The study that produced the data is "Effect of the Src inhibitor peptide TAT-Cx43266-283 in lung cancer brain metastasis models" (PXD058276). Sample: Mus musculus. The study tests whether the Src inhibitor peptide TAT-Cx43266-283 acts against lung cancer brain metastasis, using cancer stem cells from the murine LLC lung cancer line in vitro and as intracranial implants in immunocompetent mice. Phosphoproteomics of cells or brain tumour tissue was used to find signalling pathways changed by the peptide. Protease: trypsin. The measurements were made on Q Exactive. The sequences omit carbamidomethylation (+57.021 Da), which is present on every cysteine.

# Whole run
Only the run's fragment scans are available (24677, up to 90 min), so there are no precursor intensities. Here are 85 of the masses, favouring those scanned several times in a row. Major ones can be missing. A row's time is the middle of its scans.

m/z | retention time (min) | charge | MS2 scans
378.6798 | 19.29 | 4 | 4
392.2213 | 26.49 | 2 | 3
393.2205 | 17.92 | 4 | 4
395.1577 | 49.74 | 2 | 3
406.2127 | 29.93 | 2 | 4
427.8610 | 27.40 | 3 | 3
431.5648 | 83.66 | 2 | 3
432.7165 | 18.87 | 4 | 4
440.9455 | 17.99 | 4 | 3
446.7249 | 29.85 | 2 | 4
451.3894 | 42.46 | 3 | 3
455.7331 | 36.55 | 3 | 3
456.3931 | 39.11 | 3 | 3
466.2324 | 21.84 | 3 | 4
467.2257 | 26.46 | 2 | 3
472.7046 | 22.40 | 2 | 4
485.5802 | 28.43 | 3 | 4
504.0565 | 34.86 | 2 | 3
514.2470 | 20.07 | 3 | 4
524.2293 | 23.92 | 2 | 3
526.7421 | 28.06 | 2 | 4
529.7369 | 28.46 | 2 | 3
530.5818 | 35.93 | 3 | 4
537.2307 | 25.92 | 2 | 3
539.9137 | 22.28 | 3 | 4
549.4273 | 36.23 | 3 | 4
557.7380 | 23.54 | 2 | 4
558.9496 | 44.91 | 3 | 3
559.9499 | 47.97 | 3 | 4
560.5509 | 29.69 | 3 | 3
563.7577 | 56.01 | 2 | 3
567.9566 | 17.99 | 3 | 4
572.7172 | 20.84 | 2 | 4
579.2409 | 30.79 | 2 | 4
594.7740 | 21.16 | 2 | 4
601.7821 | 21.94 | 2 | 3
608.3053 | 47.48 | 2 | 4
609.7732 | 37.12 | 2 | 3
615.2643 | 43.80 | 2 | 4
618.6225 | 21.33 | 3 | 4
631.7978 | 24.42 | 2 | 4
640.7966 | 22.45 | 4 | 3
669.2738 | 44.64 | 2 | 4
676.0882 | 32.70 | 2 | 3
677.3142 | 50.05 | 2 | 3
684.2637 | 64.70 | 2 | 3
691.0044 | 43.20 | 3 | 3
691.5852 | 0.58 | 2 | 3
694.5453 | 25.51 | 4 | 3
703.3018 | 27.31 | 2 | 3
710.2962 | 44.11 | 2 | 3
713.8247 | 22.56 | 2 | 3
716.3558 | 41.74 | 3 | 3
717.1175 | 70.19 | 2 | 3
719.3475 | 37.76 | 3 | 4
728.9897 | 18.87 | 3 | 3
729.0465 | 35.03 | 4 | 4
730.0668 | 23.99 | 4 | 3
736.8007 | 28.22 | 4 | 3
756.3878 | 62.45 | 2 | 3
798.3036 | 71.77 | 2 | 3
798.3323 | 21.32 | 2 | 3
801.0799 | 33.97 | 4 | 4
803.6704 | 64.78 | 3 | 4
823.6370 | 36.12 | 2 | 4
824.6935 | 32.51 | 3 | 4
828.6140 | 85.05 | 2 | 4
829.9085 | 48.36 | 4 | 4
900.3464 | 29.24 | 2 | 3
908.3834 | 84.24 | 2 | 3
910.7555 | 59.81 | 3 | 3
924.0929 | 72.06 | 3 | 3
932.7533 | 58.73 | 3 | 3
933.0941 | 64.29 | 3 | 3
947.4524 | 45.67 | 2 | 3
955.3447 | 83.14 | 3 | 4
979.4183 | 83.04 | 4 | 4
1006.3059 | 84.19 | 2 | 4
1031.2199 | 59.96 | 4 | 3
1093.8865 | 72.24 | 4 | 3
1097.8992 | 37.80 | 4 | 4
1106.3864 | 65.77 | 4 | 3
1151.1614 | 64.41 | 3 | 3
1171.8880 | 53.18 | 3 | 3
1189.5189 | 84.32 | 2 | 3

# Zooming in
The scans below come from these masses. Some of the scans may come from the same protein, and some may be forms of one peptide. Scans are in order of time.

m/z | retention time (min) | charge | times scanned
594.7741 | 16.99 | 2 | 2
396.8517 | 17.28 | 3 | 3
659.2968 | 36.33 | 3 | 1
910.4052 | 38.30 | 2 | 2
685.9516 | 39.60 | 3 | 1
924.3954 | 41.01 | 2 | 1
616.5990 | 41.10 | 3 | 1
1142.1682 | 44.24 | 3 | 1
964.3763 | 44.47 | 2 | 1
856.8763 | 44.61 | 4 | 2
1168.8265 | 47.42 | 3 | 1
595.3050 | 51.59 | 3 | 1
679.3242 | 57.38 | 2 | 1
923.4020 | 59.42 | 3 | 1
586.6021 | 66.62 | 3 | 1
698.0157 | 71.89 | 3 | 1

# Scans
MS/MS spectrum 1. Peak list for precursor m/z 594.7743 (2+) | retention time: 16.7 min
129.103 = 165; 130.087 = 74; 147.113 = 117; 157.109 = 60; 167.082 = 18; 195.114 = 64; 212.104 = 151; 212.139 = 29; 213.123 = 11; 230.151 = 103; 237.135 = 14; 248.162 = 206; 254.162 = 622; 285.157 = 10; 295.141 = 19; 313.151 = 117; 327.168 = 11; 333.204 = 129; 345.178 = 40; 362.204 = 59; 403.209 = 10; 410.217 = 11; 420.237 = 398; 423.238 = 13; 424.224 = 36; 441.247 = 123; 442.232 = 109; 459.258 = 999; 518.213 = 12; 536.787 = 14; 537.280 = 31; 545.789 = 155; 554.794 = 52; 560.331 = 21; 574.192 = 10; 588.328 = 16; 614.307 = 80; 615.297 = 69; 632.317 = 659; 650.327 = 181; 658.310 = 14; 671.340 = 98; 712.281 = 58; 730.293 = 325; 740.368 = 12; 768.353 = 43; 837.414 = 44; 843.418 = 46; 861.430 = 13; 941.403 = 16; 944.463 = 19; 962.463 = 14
Peaks accounted for:
129.103  y1-H2O
130.087  y1-NH3
147.113  y1
195.114  PP internal
212.104  PN internal
230.151  y2-H2O
237.135  b2-NH3
248.162  y2
254.162  b2
295.141  PNT-H2O internal
313.151  PNT internal
327.168  y6-H2O^2
333.204  b3-H2O
345.178  y3-NH3
362.204  y3
420.237  b4-H3PO4
441.247  y4-H2O
442.232  y4-NH3
459.258  y4
518.213  b4
545.789  prec-H3PO4^2
574.192  PPS(+79.97)PD internal
632.317  b6-H3PO4
671.340  y6
712.281  b6-H2O
730.293  b6
740.368  y7-H3PO4
837.414  y8-H3PO4
843.418  b8-H3PO4
944.463  b9-H3PO4
Best candidate: RPPS(+79.97)PDPNTK
Probability correct: 99%

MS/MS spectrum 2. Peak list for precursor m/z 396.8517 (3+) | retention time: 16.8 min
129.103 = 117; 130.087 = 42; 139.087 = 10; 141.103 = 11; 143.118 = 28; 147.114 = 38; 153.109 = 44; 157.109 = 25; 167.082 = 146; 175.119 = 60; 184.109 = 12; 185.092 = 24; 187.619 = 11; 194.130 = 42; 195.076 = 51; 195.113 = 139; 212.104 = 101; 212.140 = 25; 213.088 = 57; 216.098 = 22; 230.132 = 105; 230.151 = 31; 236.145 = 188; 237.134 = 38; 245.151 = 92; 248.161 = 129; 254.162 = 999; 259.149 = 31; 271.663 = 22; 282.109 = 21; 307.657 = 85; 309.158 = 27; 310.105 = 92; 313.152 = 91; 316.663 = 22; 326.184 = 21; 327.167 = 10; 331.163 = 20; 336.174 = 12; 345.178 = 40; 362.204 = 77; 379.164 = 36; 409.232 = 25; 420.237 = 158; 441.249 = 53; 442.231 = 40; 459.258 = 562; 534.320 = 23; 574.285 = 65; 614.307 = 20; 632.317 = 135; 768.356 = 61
Same neutral mass as scan 1, in a different charge state and at about the same time. Recurring here: scan 1's b2, y1, y2, y3 and y4.
Peaks accounted for:
129.103  y1-H2O
130.087  y1-NH3
147.114  y1
184.109  PN-CO internal
185.092  PD-CO internal
195.113  PP internal
212.104  PN internal
213.088  PD internal
216.098  NT internal
230.132  y4^2
230.151  y2-H2O
237.134  b2-NH3
248.161  y2
254.162  b2
259.149  b5-H3PO4^2
313.152  PNT internal
316.663  b6-H3PO4^2
327.167  y6-H2O^2
336.174  y6^2
345.178  y3-NH3
362.204  y3
420.237  b4-H3PO4
441.249  y4-H2O
442.231  y4-NH3
459.258  y4
574.285  y5
632.317  b6-H3PO4
Best candidate: RPPS(+79.97)PDPNTK
Probability correct: 99%

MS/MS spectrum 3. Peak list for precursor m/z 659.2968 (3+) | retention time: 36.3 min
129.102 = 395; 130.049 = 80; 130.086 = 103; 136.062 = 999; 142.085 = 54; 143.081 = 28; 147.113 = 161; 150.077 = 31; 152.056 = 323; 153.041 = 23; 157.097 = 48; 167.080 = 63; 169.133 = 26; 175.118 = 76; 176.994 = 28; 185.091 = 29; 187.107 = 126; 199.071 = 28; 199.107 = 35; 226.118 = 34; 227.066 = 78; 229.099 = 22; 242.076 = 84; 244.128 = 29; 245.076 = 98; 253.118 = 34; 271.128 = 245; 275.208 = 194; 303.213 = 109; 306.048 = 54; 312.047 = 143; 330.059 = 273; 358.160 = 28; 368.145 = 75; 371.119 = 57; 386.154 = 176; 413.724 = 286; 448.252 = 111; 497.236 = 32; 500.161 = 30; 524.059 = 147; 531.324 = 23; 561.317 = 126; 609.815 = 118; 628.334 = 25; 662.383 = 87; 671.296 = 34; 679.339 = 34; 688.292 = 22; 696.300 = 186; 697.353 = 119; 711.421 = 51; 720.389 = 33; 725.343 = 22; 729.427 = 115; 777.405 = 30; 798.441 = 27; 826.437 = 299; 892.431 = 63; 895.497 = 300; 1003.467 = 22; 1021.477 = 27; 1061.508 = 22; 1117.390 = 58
Peaks accounted for:
129.102  y1-H2O
130.086  y1-NH3
147.113  y1
303.213  y2
448.252  y8-H3PO4^2
497.236  y8^2
531.324  y4
711.421  y6-H2O
729.427  y6
798.441  y7-H3PO4
895.497  y8-H3PO4
Best candidate: TSSKESS(+79.97)PVPS(+79.97)PTLDRK
Probability correct: 30%
Not ruled out: TS(+79.97)SKESSPVPS(+79.97)PTLDRK 20%; TSS(+79.97)KESSPVPS(+79.97)PTLDRK 15%; T(+79.97)SSKESSPVPS(+79.97)PTLDRK 10%; another sequence or form 25%
The site of the modification is ambiguous.

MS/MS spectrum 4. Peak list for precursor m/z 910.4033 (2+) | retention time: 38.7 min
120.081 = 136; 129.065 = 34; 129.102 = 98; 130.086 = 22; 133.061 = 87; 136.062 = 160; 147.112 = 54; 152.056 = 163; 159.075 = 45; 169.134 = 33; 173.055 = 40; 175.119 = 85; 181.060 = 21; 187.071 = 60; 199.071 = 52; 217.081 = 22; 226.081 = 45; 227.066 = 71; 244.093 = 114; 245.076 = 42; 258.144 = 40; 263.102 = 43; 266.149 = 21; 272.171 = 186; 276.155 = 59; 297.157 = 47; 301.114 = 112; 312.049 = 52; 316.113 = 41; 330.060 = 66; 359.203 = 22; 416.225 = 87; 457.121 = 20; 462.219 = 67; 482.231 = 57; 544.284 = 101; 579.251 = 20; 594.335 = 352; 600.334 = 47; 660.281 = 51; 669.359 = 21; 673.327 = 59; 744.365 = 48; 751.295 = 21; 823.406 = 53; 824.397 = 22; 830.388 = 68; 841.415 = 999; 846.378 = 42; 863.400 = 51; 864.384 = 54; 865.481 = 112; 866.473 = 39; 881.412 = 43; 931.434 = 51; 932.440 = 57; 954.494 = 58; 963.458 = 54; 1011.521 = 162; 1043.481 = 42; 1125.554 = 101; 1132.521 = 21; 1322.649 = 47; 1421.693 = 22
Peaks accounted for:
173.055  b2
175.119  y1
244.093  DQ internal
272.171  y2
301.114  b3
359.203  y3
416.225  y4
544.284  y5
673.327  y6
744.365  y7
823.406  y8-H2O
824.397  y8-NH3
841.415  y8
881.412  b9-H3PO4
954.494  y9
1011.521  y10
1125.554  y11
1322.649  y13-H3PO4
Best candidate: GDQVS(+79.97)QNGLPAEQGSPR
Probability correct: 99%

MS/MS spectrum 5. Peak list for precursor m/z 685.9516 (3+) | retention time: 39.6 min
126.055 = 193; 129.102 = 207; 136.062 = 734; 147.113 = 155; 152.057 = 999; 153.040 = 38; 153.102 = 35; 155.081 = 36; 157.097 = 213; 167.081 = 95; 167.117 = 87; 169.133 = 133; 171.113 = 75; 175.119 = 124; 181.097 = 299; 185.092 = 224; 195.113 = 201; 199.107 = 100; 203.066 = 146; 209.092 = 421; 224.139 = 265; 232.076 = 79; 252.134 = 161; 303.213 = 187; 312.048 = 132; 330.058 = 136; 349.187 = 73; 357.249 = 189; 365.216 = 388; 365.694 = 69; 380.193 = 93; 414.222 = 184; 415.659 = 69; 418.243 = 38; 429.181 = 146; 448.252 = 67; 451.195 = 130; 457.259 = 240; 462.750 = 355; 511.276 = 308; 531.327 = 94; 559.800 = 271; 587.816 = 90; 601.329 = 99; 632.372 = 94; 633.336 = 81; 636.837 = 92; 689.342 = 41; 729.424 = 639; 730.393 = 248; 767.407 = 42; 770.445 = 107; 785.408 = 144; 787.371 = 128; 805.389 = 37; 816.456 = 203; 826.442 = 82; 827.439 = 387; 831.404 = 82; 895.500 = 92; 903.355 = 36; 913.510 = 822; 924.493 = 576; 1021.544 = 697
Peaks accounted for:
129.102  y1-H2O
147.113  y1
303.213  y2
365.216  y6^2
418.243  y3
448.252  y8-H2O^2
457.259  y8^2
531.327  y4
632.372  y5
729.424  y6
816.456  y7
895.500  y8-H2O
913.510  y8
Best candidate: TS(+79.97)S(+79.97)KESS(+79.97)PVPSPTLDRK
Probability correct: 20%
Not ruled out: T(+79.97)S(+79.97)SKESS(+79.97)PVPSPTLDRK 15%; T(+79.97)SS(+79.97)KESS(+79.97)PVPSPTLDRK 15%; TS(+79.97)SKES(+79.97)S(+79.97)PVPSPTLDRK 15%; another sequence or form 35%
The site of the modification is ambiguous.

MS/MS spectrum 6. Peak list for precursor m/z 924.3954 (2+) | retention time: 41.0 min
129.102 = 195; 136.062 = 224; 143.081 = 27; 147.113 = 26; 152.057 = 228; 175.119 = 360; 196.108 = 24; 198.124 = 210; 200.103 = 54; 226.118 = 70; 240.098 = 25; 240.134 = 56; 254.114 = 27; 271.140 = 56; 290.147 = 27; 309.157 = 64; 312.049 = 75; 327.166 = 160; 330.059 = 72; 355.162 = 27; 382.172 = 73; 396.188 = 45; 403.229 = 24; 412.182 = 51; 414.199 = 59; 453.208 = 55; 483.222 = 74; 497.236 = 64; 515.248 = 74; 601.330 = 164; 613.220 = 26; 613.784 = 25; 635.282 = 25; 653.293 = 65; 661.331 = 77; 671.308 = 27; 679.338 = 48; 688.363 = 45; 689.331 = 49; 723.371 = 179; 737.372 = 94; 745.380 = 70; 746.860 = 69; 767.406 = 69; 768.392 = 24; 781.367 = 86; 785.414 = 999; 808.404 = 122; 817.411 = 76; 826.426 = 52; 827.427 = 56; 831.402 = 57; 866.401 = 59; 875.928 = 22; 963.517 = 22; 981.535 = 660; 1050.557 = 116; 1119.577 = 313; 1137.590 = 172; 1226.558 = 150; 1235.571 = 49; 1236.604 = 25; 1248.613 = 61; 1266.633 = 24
Peaks accounted for:
175.119  y1
290.147  y2
403.229  y3
515.248  b5-H3PO4
601.330  y5
613.220  b5
688.363  y6
746.860  y13^2
767.406  y7-H2O
768.392  y7-NH3
781.367  y14-H3PO4^2
785.414  y7
963.517  y9-H2O
981.535  y9
1050.557  y10-H3PO4
1137.590  y11-H3PO4
1235.571  y11
1266.633  y12-H3PO4
Best candidate: TSS(+79.97)KESS(+79.97)PVPSPTLDR
Probability correct: 80%
Not ruled out: T(+79.97)SSKESS(+79.97)PVPSPTLDR 10%; TS(+79.97)SKESS(+79.97)PVPSPTLDR 5%
The site of the modification is ambiguous.

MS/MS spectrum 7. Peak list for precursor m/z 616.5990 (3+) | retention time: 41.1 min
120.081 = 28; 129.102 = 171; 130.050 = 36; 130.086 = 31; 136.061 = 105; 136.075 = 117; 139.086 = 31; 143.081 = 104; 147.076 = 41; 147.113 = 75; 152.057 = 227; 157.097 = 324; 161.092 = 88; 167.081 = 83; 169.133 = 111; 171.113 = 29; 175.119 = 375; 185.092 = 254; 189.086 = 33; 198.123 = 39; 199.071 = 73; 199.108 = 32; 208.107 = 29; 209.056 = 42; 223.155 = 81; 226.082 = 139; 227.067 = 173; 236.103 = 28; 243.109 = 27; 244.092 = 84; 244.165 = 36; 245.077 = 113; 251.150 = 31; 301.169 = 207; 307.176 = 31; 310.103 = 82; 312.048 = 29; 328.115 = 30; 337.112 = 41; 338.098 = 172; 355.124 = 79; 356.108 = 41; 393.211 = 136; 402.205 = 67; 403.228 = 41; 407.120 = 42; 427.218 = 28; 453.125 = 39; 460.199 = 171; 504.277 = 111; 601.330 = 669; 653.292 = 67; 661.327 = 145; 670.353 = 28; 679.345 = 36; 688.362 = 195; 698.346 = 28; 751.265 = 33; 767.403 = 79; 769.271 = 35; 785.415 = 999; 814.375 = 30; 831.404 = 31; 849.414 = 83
Peaks accounted for:
157.097  PS-CO internal
161.092  a2
167.081  PS-H2O internal
171.113  PT-CO internal
175.119  y1
185.092  PS internal
189.086  b2
199.108  PT internal
301.169  y5^2
393.211  y7^2
403.228  y3
427.218  PTLD internal
504.277  y4
601.330  y5
670.353  y6-H2O
688.362  y6
767.403  y7-H2O
769.271  b7-H3PO4
785.415  y7
Best candidate: TSSKES(+79.97)S(+79.97)PVPSPTLDR
Probability correct: 50%
Not ruled out: TSS(+79.97)KESS(+79.97)PVPSPTLDR 30%; TSS(+79.97)KES(+79.97)SPVPSPTLDR 5%; TS(+79.97)SKESS(+79.97)PVPSPTLDR 5%
The site of the modification is ambiguous.

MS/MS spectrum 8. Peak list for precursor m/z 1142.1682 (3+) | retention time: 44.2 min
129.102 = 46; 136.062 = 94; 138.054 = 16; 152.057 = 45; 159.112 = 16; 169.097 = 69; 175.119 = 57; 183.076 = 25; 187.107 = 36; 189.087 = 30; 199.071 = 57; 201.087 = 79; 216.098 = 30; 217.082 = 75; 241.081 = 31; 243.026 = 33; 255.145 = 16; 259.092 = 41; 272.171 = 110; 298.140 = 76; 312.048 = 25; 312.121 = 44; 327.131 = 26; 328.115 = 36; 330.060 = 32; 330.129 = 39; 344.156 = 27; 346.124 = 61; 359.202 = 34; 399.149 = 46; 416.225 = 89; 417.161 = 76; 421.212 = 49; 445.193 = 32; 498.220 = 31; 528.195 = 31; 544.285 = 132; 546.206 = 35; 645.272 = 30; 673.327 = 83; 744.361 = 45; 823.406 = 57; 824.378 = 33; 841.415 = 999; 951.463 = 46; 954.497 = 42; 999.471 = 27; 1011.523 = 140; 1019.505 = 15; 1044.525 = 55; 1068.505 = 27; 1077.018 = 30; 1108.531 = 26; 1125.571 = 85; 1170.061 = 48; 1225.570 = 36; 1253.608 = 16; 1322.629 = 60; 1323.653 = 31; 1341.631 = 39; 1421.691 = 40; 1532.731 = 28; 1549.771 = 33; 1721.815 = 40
Compared with scan 4, the neutral mass is about 1604.69 Da heavier. Recurring here: scan 4's y4, y5, y6, y7, y8, y9, y10 and y11.
Peaks accounted for:
159.112  a2
169.097  b2-H2O
175.119  y1
183.076  EA-H2O internal
187.107  b2
189.087  TS internal
199.071  SE-H2O internal
201.087  EA internal
216.098  SQ internal
217.082  SE internal
241.081  EE-H2O internal
255.145  y2-NH3
259.092  EE internal
272.171  y2
298.140  b3-H2O
312.121  EEA-H2O internal
328.115  SEE-H2O internal
330.129  EEA internal
344.156  SQQ internal
346.124  SEE internal
359.202  y3
416.225  y4
417.161  SEEA internal
421.212  y8^2
445.193  b4
498.220  b5-H2O
544.285  y5
645.272  b6
673.327  y6
744.361  y7
823.406  y8-H2O
824.378  y15^2
841.415  y8
954.497  y9
1011.523  y10
1019.505  y20-H3PO4^2
1077.018  y21-H3PO4^2
1108.531  y11-NH3
1125.571  y11
1170.061  y22-H3PO4^2
1341.631  y25-H3PO4^2
1549.771  y15-H3PO4
1721.815  y17-H3PO4
Best candidate: VSEEAESQQWDTSKGDQVS(+79.97)QNGLPAEQGSPR
Probability correct: 98%

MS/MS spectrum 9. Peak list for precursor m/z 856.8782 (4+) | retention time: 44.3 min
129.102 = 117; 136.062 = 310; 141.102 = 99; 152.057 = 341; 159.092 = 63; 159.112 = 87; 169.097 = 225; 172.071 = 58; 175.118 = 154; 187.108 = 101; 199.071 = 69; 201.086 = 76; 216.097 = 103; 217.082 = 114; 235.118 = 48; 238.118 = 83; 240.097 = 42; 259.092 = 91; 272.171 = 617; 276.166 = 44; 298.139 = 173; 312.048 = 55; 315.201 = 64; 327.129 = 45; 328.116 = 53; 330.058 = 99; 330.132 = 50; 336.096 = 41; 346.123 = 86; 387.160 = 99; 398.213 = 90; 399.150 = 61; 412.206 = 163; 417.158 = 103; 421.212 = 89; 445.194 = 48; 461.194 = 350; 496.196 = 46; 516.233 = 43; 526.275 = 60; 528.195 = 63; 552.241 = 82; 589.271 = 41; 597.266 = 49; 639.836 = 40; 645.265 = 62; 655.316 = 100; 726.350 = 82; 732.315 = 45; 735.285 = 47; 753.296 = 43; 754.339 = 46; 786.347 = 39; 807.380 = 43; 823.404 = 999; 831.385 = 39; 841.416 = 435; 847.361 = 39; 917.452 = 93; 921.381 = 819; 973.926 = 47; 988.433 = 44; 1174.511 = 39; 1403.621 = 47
The same neutral mass as scan 8, at another charge and at about the same time. A modification may sit on another residue here, which would move the fragments between the two sites. Shared peaks include scan 8's b2, b4, b6, y1 and y2.
Peaks accounted for:
159.092  imm W
159.112  a2
169.097  b2-H2O
172.071  NG internal
175.118  y1
187.108  b2
199.071  SE-H2O internal
201.086  EA internal
216.097  SQ internal
217.082  SE internal
259.092  EE internal
272.171  y2
298.139  b3-H2O
328.116  SEE-H2O internal
330.132  EEA internal
346.123  SEE internal
387.160  SQNG internal
398.213  y4-H3PO4
412.206  y8-H3PO4^2
445.194  b4
461.194  y8^2
496.196  y4
516.233  b5
526.275  y5-H3PO4
645.265  b6
655.316  y6-H3PO4
726.350  y7-H3PO4
732.315  b7
735.285  y6-H2O
753.296  y6
823.404  y8-H3PO4
921.381  y8
988.433  b9
1174.511  b10
1403.621  y13-NH3
Best candidate: VSEEAESQQWDTSKGDQVSQNGLPAEQGS(+79.97)PR
Probability correct: 90%

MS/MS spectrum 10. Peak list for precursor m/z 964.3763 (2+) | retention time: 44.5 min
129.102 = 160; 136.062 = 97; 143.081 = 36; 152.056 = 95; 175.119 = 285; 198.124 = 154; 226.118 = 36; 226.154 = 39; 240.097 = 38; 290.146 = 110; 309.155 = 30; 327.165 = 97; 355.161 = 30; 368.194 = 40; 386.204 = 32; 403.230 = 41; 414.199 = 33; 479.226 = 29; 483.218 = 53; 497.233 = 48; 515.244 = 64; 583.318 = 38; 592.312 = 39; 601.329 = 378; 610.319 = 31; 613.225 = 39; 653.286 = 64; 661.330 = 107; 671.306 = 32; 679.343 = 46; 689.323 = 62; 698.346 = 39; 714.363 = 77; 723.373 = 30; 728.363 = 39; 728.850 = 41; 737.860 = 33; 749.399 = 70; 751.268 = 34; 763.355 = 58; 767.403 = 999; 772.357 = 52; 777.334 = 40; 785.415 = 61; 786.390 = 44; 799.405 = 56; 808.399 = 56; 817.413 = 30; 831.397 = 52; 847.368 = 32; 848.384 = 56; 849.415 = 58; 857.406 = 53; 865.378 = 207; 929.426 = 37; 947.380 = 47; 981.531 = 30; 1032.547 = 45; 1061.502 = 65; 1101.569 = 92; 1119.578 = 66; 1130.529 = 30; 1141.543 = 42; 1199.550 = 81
Peaks accounted for:
175.119  y1
290.146  y2
386.204  b4-H3PO4
403.230  y3
515.244  b5-H3PO4
583.318  y5-H2O
601.329  y5
613.225  b5
767.403  y7-H3PO4
847.368  y7-H2O
865.378  y7
1061.502  y9
1130.529  y10-H3PO4
Best candidate: TSS(+79.97)KESS(+79.97)PVPS(+79.97)PTLDR
Probability correct: 25%
Not ruled out: TS(+79.97)SKESS(+79.97)PVPS(+79.97)PTLDR 20%; T(+79.97)SSKESS(+79.97)PVPS(+79.97)PTLDR 20%; TSS(+79.97)KES(+79.97)SPVPS(+79.97)PTLDR 10%; another sequence or form 25%
The site of the modification is ambiguous.

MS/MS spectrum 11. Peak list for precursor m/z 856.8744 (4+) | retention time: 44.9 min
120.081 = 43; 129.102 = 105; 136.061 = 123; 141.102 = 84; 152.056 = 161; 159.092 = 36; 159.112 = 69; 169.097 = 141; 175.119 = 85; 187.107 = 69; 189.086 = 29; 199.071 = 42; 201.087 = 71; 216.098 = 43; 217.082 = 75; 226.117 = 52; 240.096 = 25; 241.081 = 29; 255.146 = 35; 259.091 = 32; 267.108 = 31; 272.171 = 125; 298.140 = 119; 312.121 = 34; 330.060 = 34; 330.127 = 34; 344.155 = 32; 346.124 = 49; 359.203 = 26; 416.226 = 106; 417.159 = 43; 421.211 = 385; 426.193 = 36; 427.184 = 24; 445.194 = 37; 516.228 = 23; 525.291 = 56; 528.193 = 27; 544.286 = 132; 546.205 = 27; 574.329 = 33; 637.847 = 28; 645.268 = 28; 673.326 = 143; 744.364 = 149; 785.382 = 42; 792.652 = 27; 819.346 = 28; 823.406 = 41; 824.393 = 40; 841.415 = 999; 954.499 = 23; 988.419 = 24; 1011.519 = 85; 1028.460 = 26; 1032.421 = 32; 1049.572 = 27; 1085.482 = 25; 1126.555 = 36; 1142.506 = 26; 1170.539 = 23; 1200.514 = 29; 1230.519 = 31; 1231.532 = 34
Peaks accounted for:
159.092  imm W
159.112  a2
169.097  b2-H2O
175.119  y1
187.107  b2
189.086  TS internal
199.071  SE-H2O internal
201.087  EA internal
216.098  SQ internal
217.082  SE internal
241.081  EE-H2O internal
255.146  y2-NH3
259.091  EE internal
272.171  y2
298.140  b3-H2O
312.121  EEA-H2O internal
330.127  EEA internal
344.155  SQQ internal
346.124  SEE internal
359.203  y3
416.226  y4
417.159  SEEA internal
421.211  y8^2
427.184  b4-H2O
445.194  b4
516.228  b5
544.286  y5
645.268  b6
673.326  y6
744.364  y7
823.406  y8-H2O
841.415  y8
954.499  y9
988.419  b9
1011.519  y10
Best candidate: VSEEAESQQWDTSKGDQVS(+79.97)QNGLPAEQGSPR
Probability correct: 50%
Not ruled out: VSEEAESQQWDTS(+79.97)KGDQVSQNGLPAEQGSPR 30%; VSEEAESQQWDT(+79.97)SKGDQVSQNGLPAEQGSPR 15%
The site of the modification is ambiguous.

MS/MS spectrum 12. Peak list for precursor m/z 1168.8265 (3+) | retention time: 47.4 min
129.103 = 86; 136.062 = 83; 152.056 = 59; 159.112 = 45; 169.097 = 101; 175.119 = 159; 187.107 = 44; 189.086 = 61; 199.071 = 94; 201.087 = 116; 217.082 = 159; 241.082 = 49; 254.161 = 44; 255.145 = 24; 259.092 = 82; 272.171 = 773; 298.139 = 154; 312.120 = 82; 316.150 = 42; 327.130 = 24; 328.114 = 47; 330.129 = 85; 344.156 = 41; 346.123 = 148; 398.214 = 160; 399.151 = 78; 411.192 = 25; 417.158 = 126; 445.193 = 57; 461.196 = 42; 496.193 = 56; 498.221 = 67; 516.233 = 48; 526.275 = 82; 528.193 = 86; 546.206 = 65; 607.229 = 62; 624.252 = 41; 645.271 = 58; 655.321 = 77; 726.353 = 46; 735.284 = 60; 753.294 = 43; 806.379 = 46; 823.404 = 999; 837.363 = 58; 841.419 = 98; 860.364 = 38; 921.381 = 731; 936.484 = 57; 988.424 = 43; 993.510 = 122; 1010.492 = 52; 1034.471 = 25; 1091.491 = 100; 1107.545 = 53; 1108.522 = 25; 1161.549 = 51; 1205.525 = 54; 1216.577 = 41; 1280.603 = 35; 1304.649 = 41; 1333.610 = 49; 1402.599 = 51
Compared with scan 9, the neutral mass is about 79.97 Da heavier. Shared peaks include scan 9's b6, b9, y1, y2, y4, y6, y8 and y8^2.
Peaks accounted for:
159.112  a2
169.097  b2-H2O
175.119  y1
187.107  b2
189.086  TS internal
199.071  SE-H2O internal
201.087  EA internal
217.082  SE internal
241.082  EE-H2O internal
254.161  y2-H2O
255.145  y2-NH3
259.092  EE internal
272.171  y2
298.139  b3-H2O
312.120  EEA-H2O internal
316.150  b3
328.114  SEE-H2O internal
330.129  EEA internal
344.156  SQQ internal
346.123  SEE internal
398.214  y4-H3PO4
445.193  b4
461.196  y8^2
496.193  y4
498.221  b5-H2O
516.233  b5
526.275  y5-H3PO4
607.229  y5-NH3
624.252  y5
645.271  b6
655.321  y6-H3PO4
726.353  y7-H3PO4
735.284  y6-H2O
753.294  y6
823.404  y8-H3PO4
860.364  b8
921.381  y8
936.484  y9-H3PO4
988.424  b9
993.510  y10-H3PO4
1034.471  y9
1091.491  y10
1107.545  y11-H3PO4
1205.525  y11
1402.599  y13-H3PO4
Best candidate: VSEEAESQQWDTSKGDQVS(+79.97)QNGLPAEQGS(+79.97)PR
Probability correct: 85%
Not ruled out: VSEEAESQQWDTS(+79.97)KGDQVSQNGLPAEQGS(+79.97)PR 10%
The site of the modification is ambiguous.

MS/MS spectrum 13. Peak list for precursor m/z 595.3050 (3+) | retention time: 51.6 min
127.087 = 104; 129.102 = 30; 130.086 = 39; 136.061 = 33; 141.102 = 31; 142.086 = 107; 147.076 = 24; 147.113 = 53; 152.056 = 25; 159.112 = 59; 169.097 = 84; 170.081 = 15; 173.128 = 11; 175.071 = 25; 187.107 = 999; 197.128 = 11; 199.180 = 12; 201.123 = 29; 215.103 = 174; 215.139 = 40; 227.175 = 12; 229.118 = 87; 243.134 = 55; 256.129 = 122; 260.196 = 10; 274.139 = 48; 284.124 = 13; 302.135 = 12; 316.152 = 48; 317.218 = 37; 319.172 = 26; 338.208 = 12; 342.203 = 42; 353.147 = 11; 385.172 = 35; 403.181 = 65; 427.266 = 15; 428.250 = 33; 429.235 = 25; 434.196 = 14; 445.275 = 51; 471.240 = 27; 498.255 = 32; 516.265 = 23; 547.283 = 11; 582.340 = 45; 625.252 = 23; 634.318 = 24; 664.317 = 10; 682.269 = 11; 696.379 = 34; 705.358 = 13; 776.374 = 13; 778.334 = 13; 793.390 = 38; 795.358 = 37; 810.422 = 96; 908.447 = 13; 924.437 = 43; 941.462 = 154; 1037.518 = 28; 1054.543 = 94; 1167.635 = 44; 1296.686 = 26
Peaks accounted for:
129.102  y1-H2O
130.086  y1-NH3
147.076  SS-CO internal
147.113  y1
159.112  y3^2
175.071  SS internal
187.107  a2
199.180  LL-CO internal
201.123  VE-CO internal
215.103  b2
215.139  EL-CO internal
227.175  LL internal
229.118  VE internal
243.134  EL internal
260.196  y2
274.139  a3
284.124  b3-H2O
302.135  b3
316.152  SVE internal
317.218  y3
342.203  VEL internal
403.181  SSVE internal
427.266  y4-H2O
428.250  y4-NH3
429.235  SVEL internal
445.275  y4
471.240  y8^2
582.340  y5
696.379  y6
793.390  y7-NH3
810.422  y7
924.437  y8-NH3
941.462  y8
1037.518  y9-NH3
1054.543  y9
1167.635  y10
1296.686  y11
Best candidate: DVSSVELLMNNHQGIK
Probability correct: 99%

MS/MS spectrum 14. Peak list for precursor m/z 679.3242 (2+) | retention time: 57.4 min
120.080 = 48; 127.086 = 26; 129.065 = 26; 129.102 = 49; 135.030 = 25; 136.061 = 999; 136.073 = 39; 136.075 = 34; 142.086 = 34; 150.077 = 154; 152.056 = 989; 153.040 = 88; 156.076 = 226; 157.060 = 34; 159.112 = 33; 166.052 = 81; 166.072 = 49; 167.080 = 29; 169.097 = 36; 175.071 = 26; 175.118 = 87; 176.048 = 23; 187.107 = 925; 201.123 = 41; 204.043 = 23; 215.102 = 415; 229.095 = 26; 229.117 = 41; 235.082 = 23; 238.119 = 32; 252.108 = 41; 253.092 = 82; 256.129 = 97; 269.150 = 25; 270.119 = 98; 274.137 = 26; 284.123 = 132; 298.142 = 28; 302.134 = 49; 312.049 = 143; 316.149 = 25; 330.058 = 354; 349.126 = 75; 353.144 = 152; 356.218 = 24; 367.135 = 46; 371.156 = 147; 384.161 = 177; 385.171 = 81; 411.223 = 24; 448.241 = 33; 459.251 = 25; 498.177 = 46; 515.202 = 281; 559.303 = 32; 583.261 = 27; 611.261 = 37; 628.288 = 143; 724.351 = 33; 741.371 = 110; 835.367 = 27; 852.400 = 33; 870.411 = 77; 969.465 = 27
Relative to scan 13, this peptide measures about 426.26 Da lighter. Recurring here: that scan's b2 and b3. Shifted by that mass: that scan's y5 to 156.076 (y1 here), y6 to 270.119 (y2 here), y7 to 384.161 (y3 here), y8 to 515.202 (y4 here), y9 to 628.288 (y5 here).
Peaks accounted for:
156.076  y1
157.060  SS-H2O internal
175.071  SS internal
187.107  a2
201.123  VE-CO internal
215.102  b2
229.095  NN internal
229.117  VE internal
252.108  y2-H2O
253.092  y2-NH3
270.119  y2
274.137  a3
284.123  b3-H2O
298.142  SVE-H2O internal
302.134  b3
316.149  SVE internal
356.218  ELL internal
367.135  y3-NH3
371.156  b4-H2O
384.161  y3
498.177  y4-NH3
515.202  y4
611.261  y5-NH3
628.288  y5
741.371  y6
852.400  y7-H2O
870.411  y7
Best candidate: DVSSVELLMNNH
Probability correct: 99%

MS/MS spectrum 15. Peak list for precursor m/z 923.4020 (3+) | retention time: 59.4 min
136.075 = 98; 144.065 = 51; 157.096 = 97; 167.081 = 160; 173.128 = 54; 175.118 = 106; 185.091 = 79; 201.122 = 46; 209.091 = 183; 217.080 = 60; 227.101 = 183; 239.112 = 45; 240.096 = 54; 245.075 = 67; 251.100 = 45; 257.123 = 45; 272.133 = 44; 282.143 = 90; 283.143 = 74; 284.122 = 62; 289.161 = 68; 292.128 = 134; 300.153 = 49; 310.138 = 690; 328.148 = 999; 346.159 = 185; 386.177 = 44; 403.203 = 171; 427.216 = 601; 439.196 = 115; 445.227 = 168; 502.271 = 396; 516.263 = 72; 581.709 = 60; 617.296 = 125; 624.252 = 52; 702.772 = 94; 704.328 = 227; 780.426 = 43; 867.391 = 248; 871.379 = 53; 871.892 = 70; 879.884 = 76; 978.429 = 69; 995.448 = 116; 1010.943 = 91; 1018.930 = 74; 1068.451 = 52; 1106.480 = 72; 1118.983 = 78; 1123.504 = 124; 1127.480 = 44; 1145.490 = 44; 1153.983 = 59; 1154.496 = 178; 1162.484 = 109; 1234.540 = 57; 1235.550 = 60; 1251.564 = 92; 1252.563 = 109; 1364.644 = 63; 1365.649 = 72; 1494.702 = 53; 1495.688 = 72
Peaks accounted for:
136.075  imm Y
175.118  y1
185.091  b2-H3PO4
272.133  y2-NH3
289.161  y2
386.177  y3-NH3
403.203  y3
502.271  y4
617.296  y5
704.328  y6
867.391  y7
978.429  y8-NH3
995.448  y8
1106.480  y9-NH3
1123.504  y9
1234.540  y10-NH3
1235.550  y10-NH3 M+1
1251.564  y10
1252.563  y10 M+1
1364.644  y11
1365.649  y11 M+1
Best candidate: TT(+79.97)TVATDYDNIEIQQQYSDVNNR
Probability correct: 35%
Not ruled out: T(+79.97)TTVATDYDNIEIQQQYSDVNNR 25%; TTT(+79.97)VATDYDNIEIQQQYSDVNNR 15%; TTTVATDY(+79.97)DNIEIQQQYSDVNNR 10%
The site of the modification is ambiguous.

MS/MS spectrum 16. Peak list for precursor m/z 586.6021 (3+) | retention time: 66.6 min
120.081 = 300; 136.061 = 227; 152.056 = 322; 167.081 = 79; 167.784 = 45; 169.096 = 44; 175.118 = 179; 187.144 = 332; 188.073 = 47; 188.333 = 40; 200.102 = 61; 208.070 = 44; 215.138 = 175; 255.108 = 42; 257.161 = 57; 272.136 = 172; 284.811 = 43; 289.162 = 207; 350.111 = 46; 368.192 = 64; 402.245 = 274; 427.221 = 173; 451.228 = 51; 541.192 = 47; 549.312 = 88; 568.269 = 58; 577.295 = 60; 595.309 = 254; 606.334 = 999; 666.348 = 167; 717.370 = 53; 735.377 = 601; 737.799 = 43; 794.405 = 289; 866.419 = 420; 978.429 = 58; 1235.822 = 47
Peaks accounted for:
120.081  imm F
169.096  PA internal
175.118  y1
187.144  a2
200.102  AQ internal
215.138  b2
272.136  y2-NH3
289.162  y2
350.111  T(+79.97)PA internal
368.192  y6^2
402.245  y3
427.221  b4-H3PO4
549.312  y4
595.309  b6-H3PO4
606.334  y5
666.348  b7-H3PO4
717.370  y6-H2O
735.377  y6
794.405  b8-H3PO4
866.419  y7
Best candidate: TLET(+79.97)PAAQMEGFLNR
Probability correct: 98%

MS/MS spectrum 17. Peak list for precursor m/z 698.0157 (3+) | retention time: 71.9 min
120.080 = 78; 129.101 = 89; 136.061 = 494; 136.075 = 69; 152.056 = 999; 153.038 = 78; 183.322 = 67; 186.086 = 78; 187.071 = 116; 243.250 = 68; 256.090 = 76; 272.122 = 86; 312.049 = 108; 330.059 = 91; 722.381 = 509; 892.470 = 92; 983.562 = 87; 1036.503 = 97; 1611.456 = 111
Peaks accounted for:
136.075  imm Y
187.071  b2
256.090  b3-H2O
272.122  AEA internal
722.381  y6
1036.503  y9
Best candidate: DASVAEAWLLGQEPYLSSR
Probability correct: 60%
Not ruled out: another sequence or form 40%

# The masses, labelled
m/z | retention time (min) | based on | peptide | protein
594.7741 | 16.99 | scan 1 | RPPS(+79.97)PDPNTK | Sptbn1
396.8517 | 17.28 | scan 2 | RPPS(+79.97)PDPNTK | Sptbn1
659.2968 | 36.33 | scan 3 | TSSKESS(+79.97)PVPS(+79.97)PTLDRK (only a guess) | Sptbn1, if the peptide is right
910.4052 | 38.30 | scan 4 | GDQVS(+79.97)QNGLPAEQGSPR | Sptbn1
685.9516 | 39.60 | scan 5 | TS(+79.97)S(+79.97)KESS(+79.97)PVPSPTLDRK (only a guess) | Sptbn1, if the peptide is right
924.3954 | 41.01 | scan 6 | TSS(+79.97)KESS(+79.97)PVPSPTLDR (site uncertain) | Sptbn1
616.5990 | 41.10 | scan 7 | TSSKES(+79.97)S(+79.97)PVPSPTLDR (site uncertain) | Sptbn1
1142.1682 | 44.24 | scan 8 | VSEEAESQQWDTSKGDQVS(+79.97)QNGLPAEQGSPR | Sptbn1
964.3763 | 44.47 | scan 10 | TSS(+79.97)KESS(+79.97)PVPS(+79.97)PTLDR (only a guess) | Sptbn1, if the peptide is right
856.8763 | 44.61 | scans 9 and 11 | VSEEAESQQWDTSKGDQVSQNGLPAEQGS(+79.97)PR | Sptbn1
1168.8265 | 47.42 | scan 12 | VSEEAESQQWDTSKGDQVS(+79.97)QNGLPAEQGS(+79.97)PR (site uncertain) | Sptbn1
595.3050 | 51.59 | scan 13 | DVSSVELLMNNHQGIK | Sptbn1
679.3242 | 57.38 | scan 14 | DVSSVELLMNNH | Sptbn1
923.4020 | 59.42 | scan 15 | TT(+79.97)TVATDYDNIEIQQQYSDVNNR (site uncertain) | Sptbn1
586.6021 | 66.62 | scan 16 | TLET(+79.97)PAAQMEGFLNR | Sptbn1
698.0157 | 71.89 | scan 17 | DASVAEAWLLGQEPYLSSR (uncertain) | Sptbn1, if the peptide is right

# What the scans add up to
- Scans 1, 2, 4, 6, 7, 8, 9, 11, 12, 13, 14, 15 and 16: 8 peptides of Spectrin beta chain, non-erythrocytic 1 (Sptbn1, Q62261). These scans cover residues 2-24, 1942-1957, 2099-2139, 2158-2173 and 2191-2205 of its 2363 residues. Scans 3, 5, 10 and 17 may belong here too.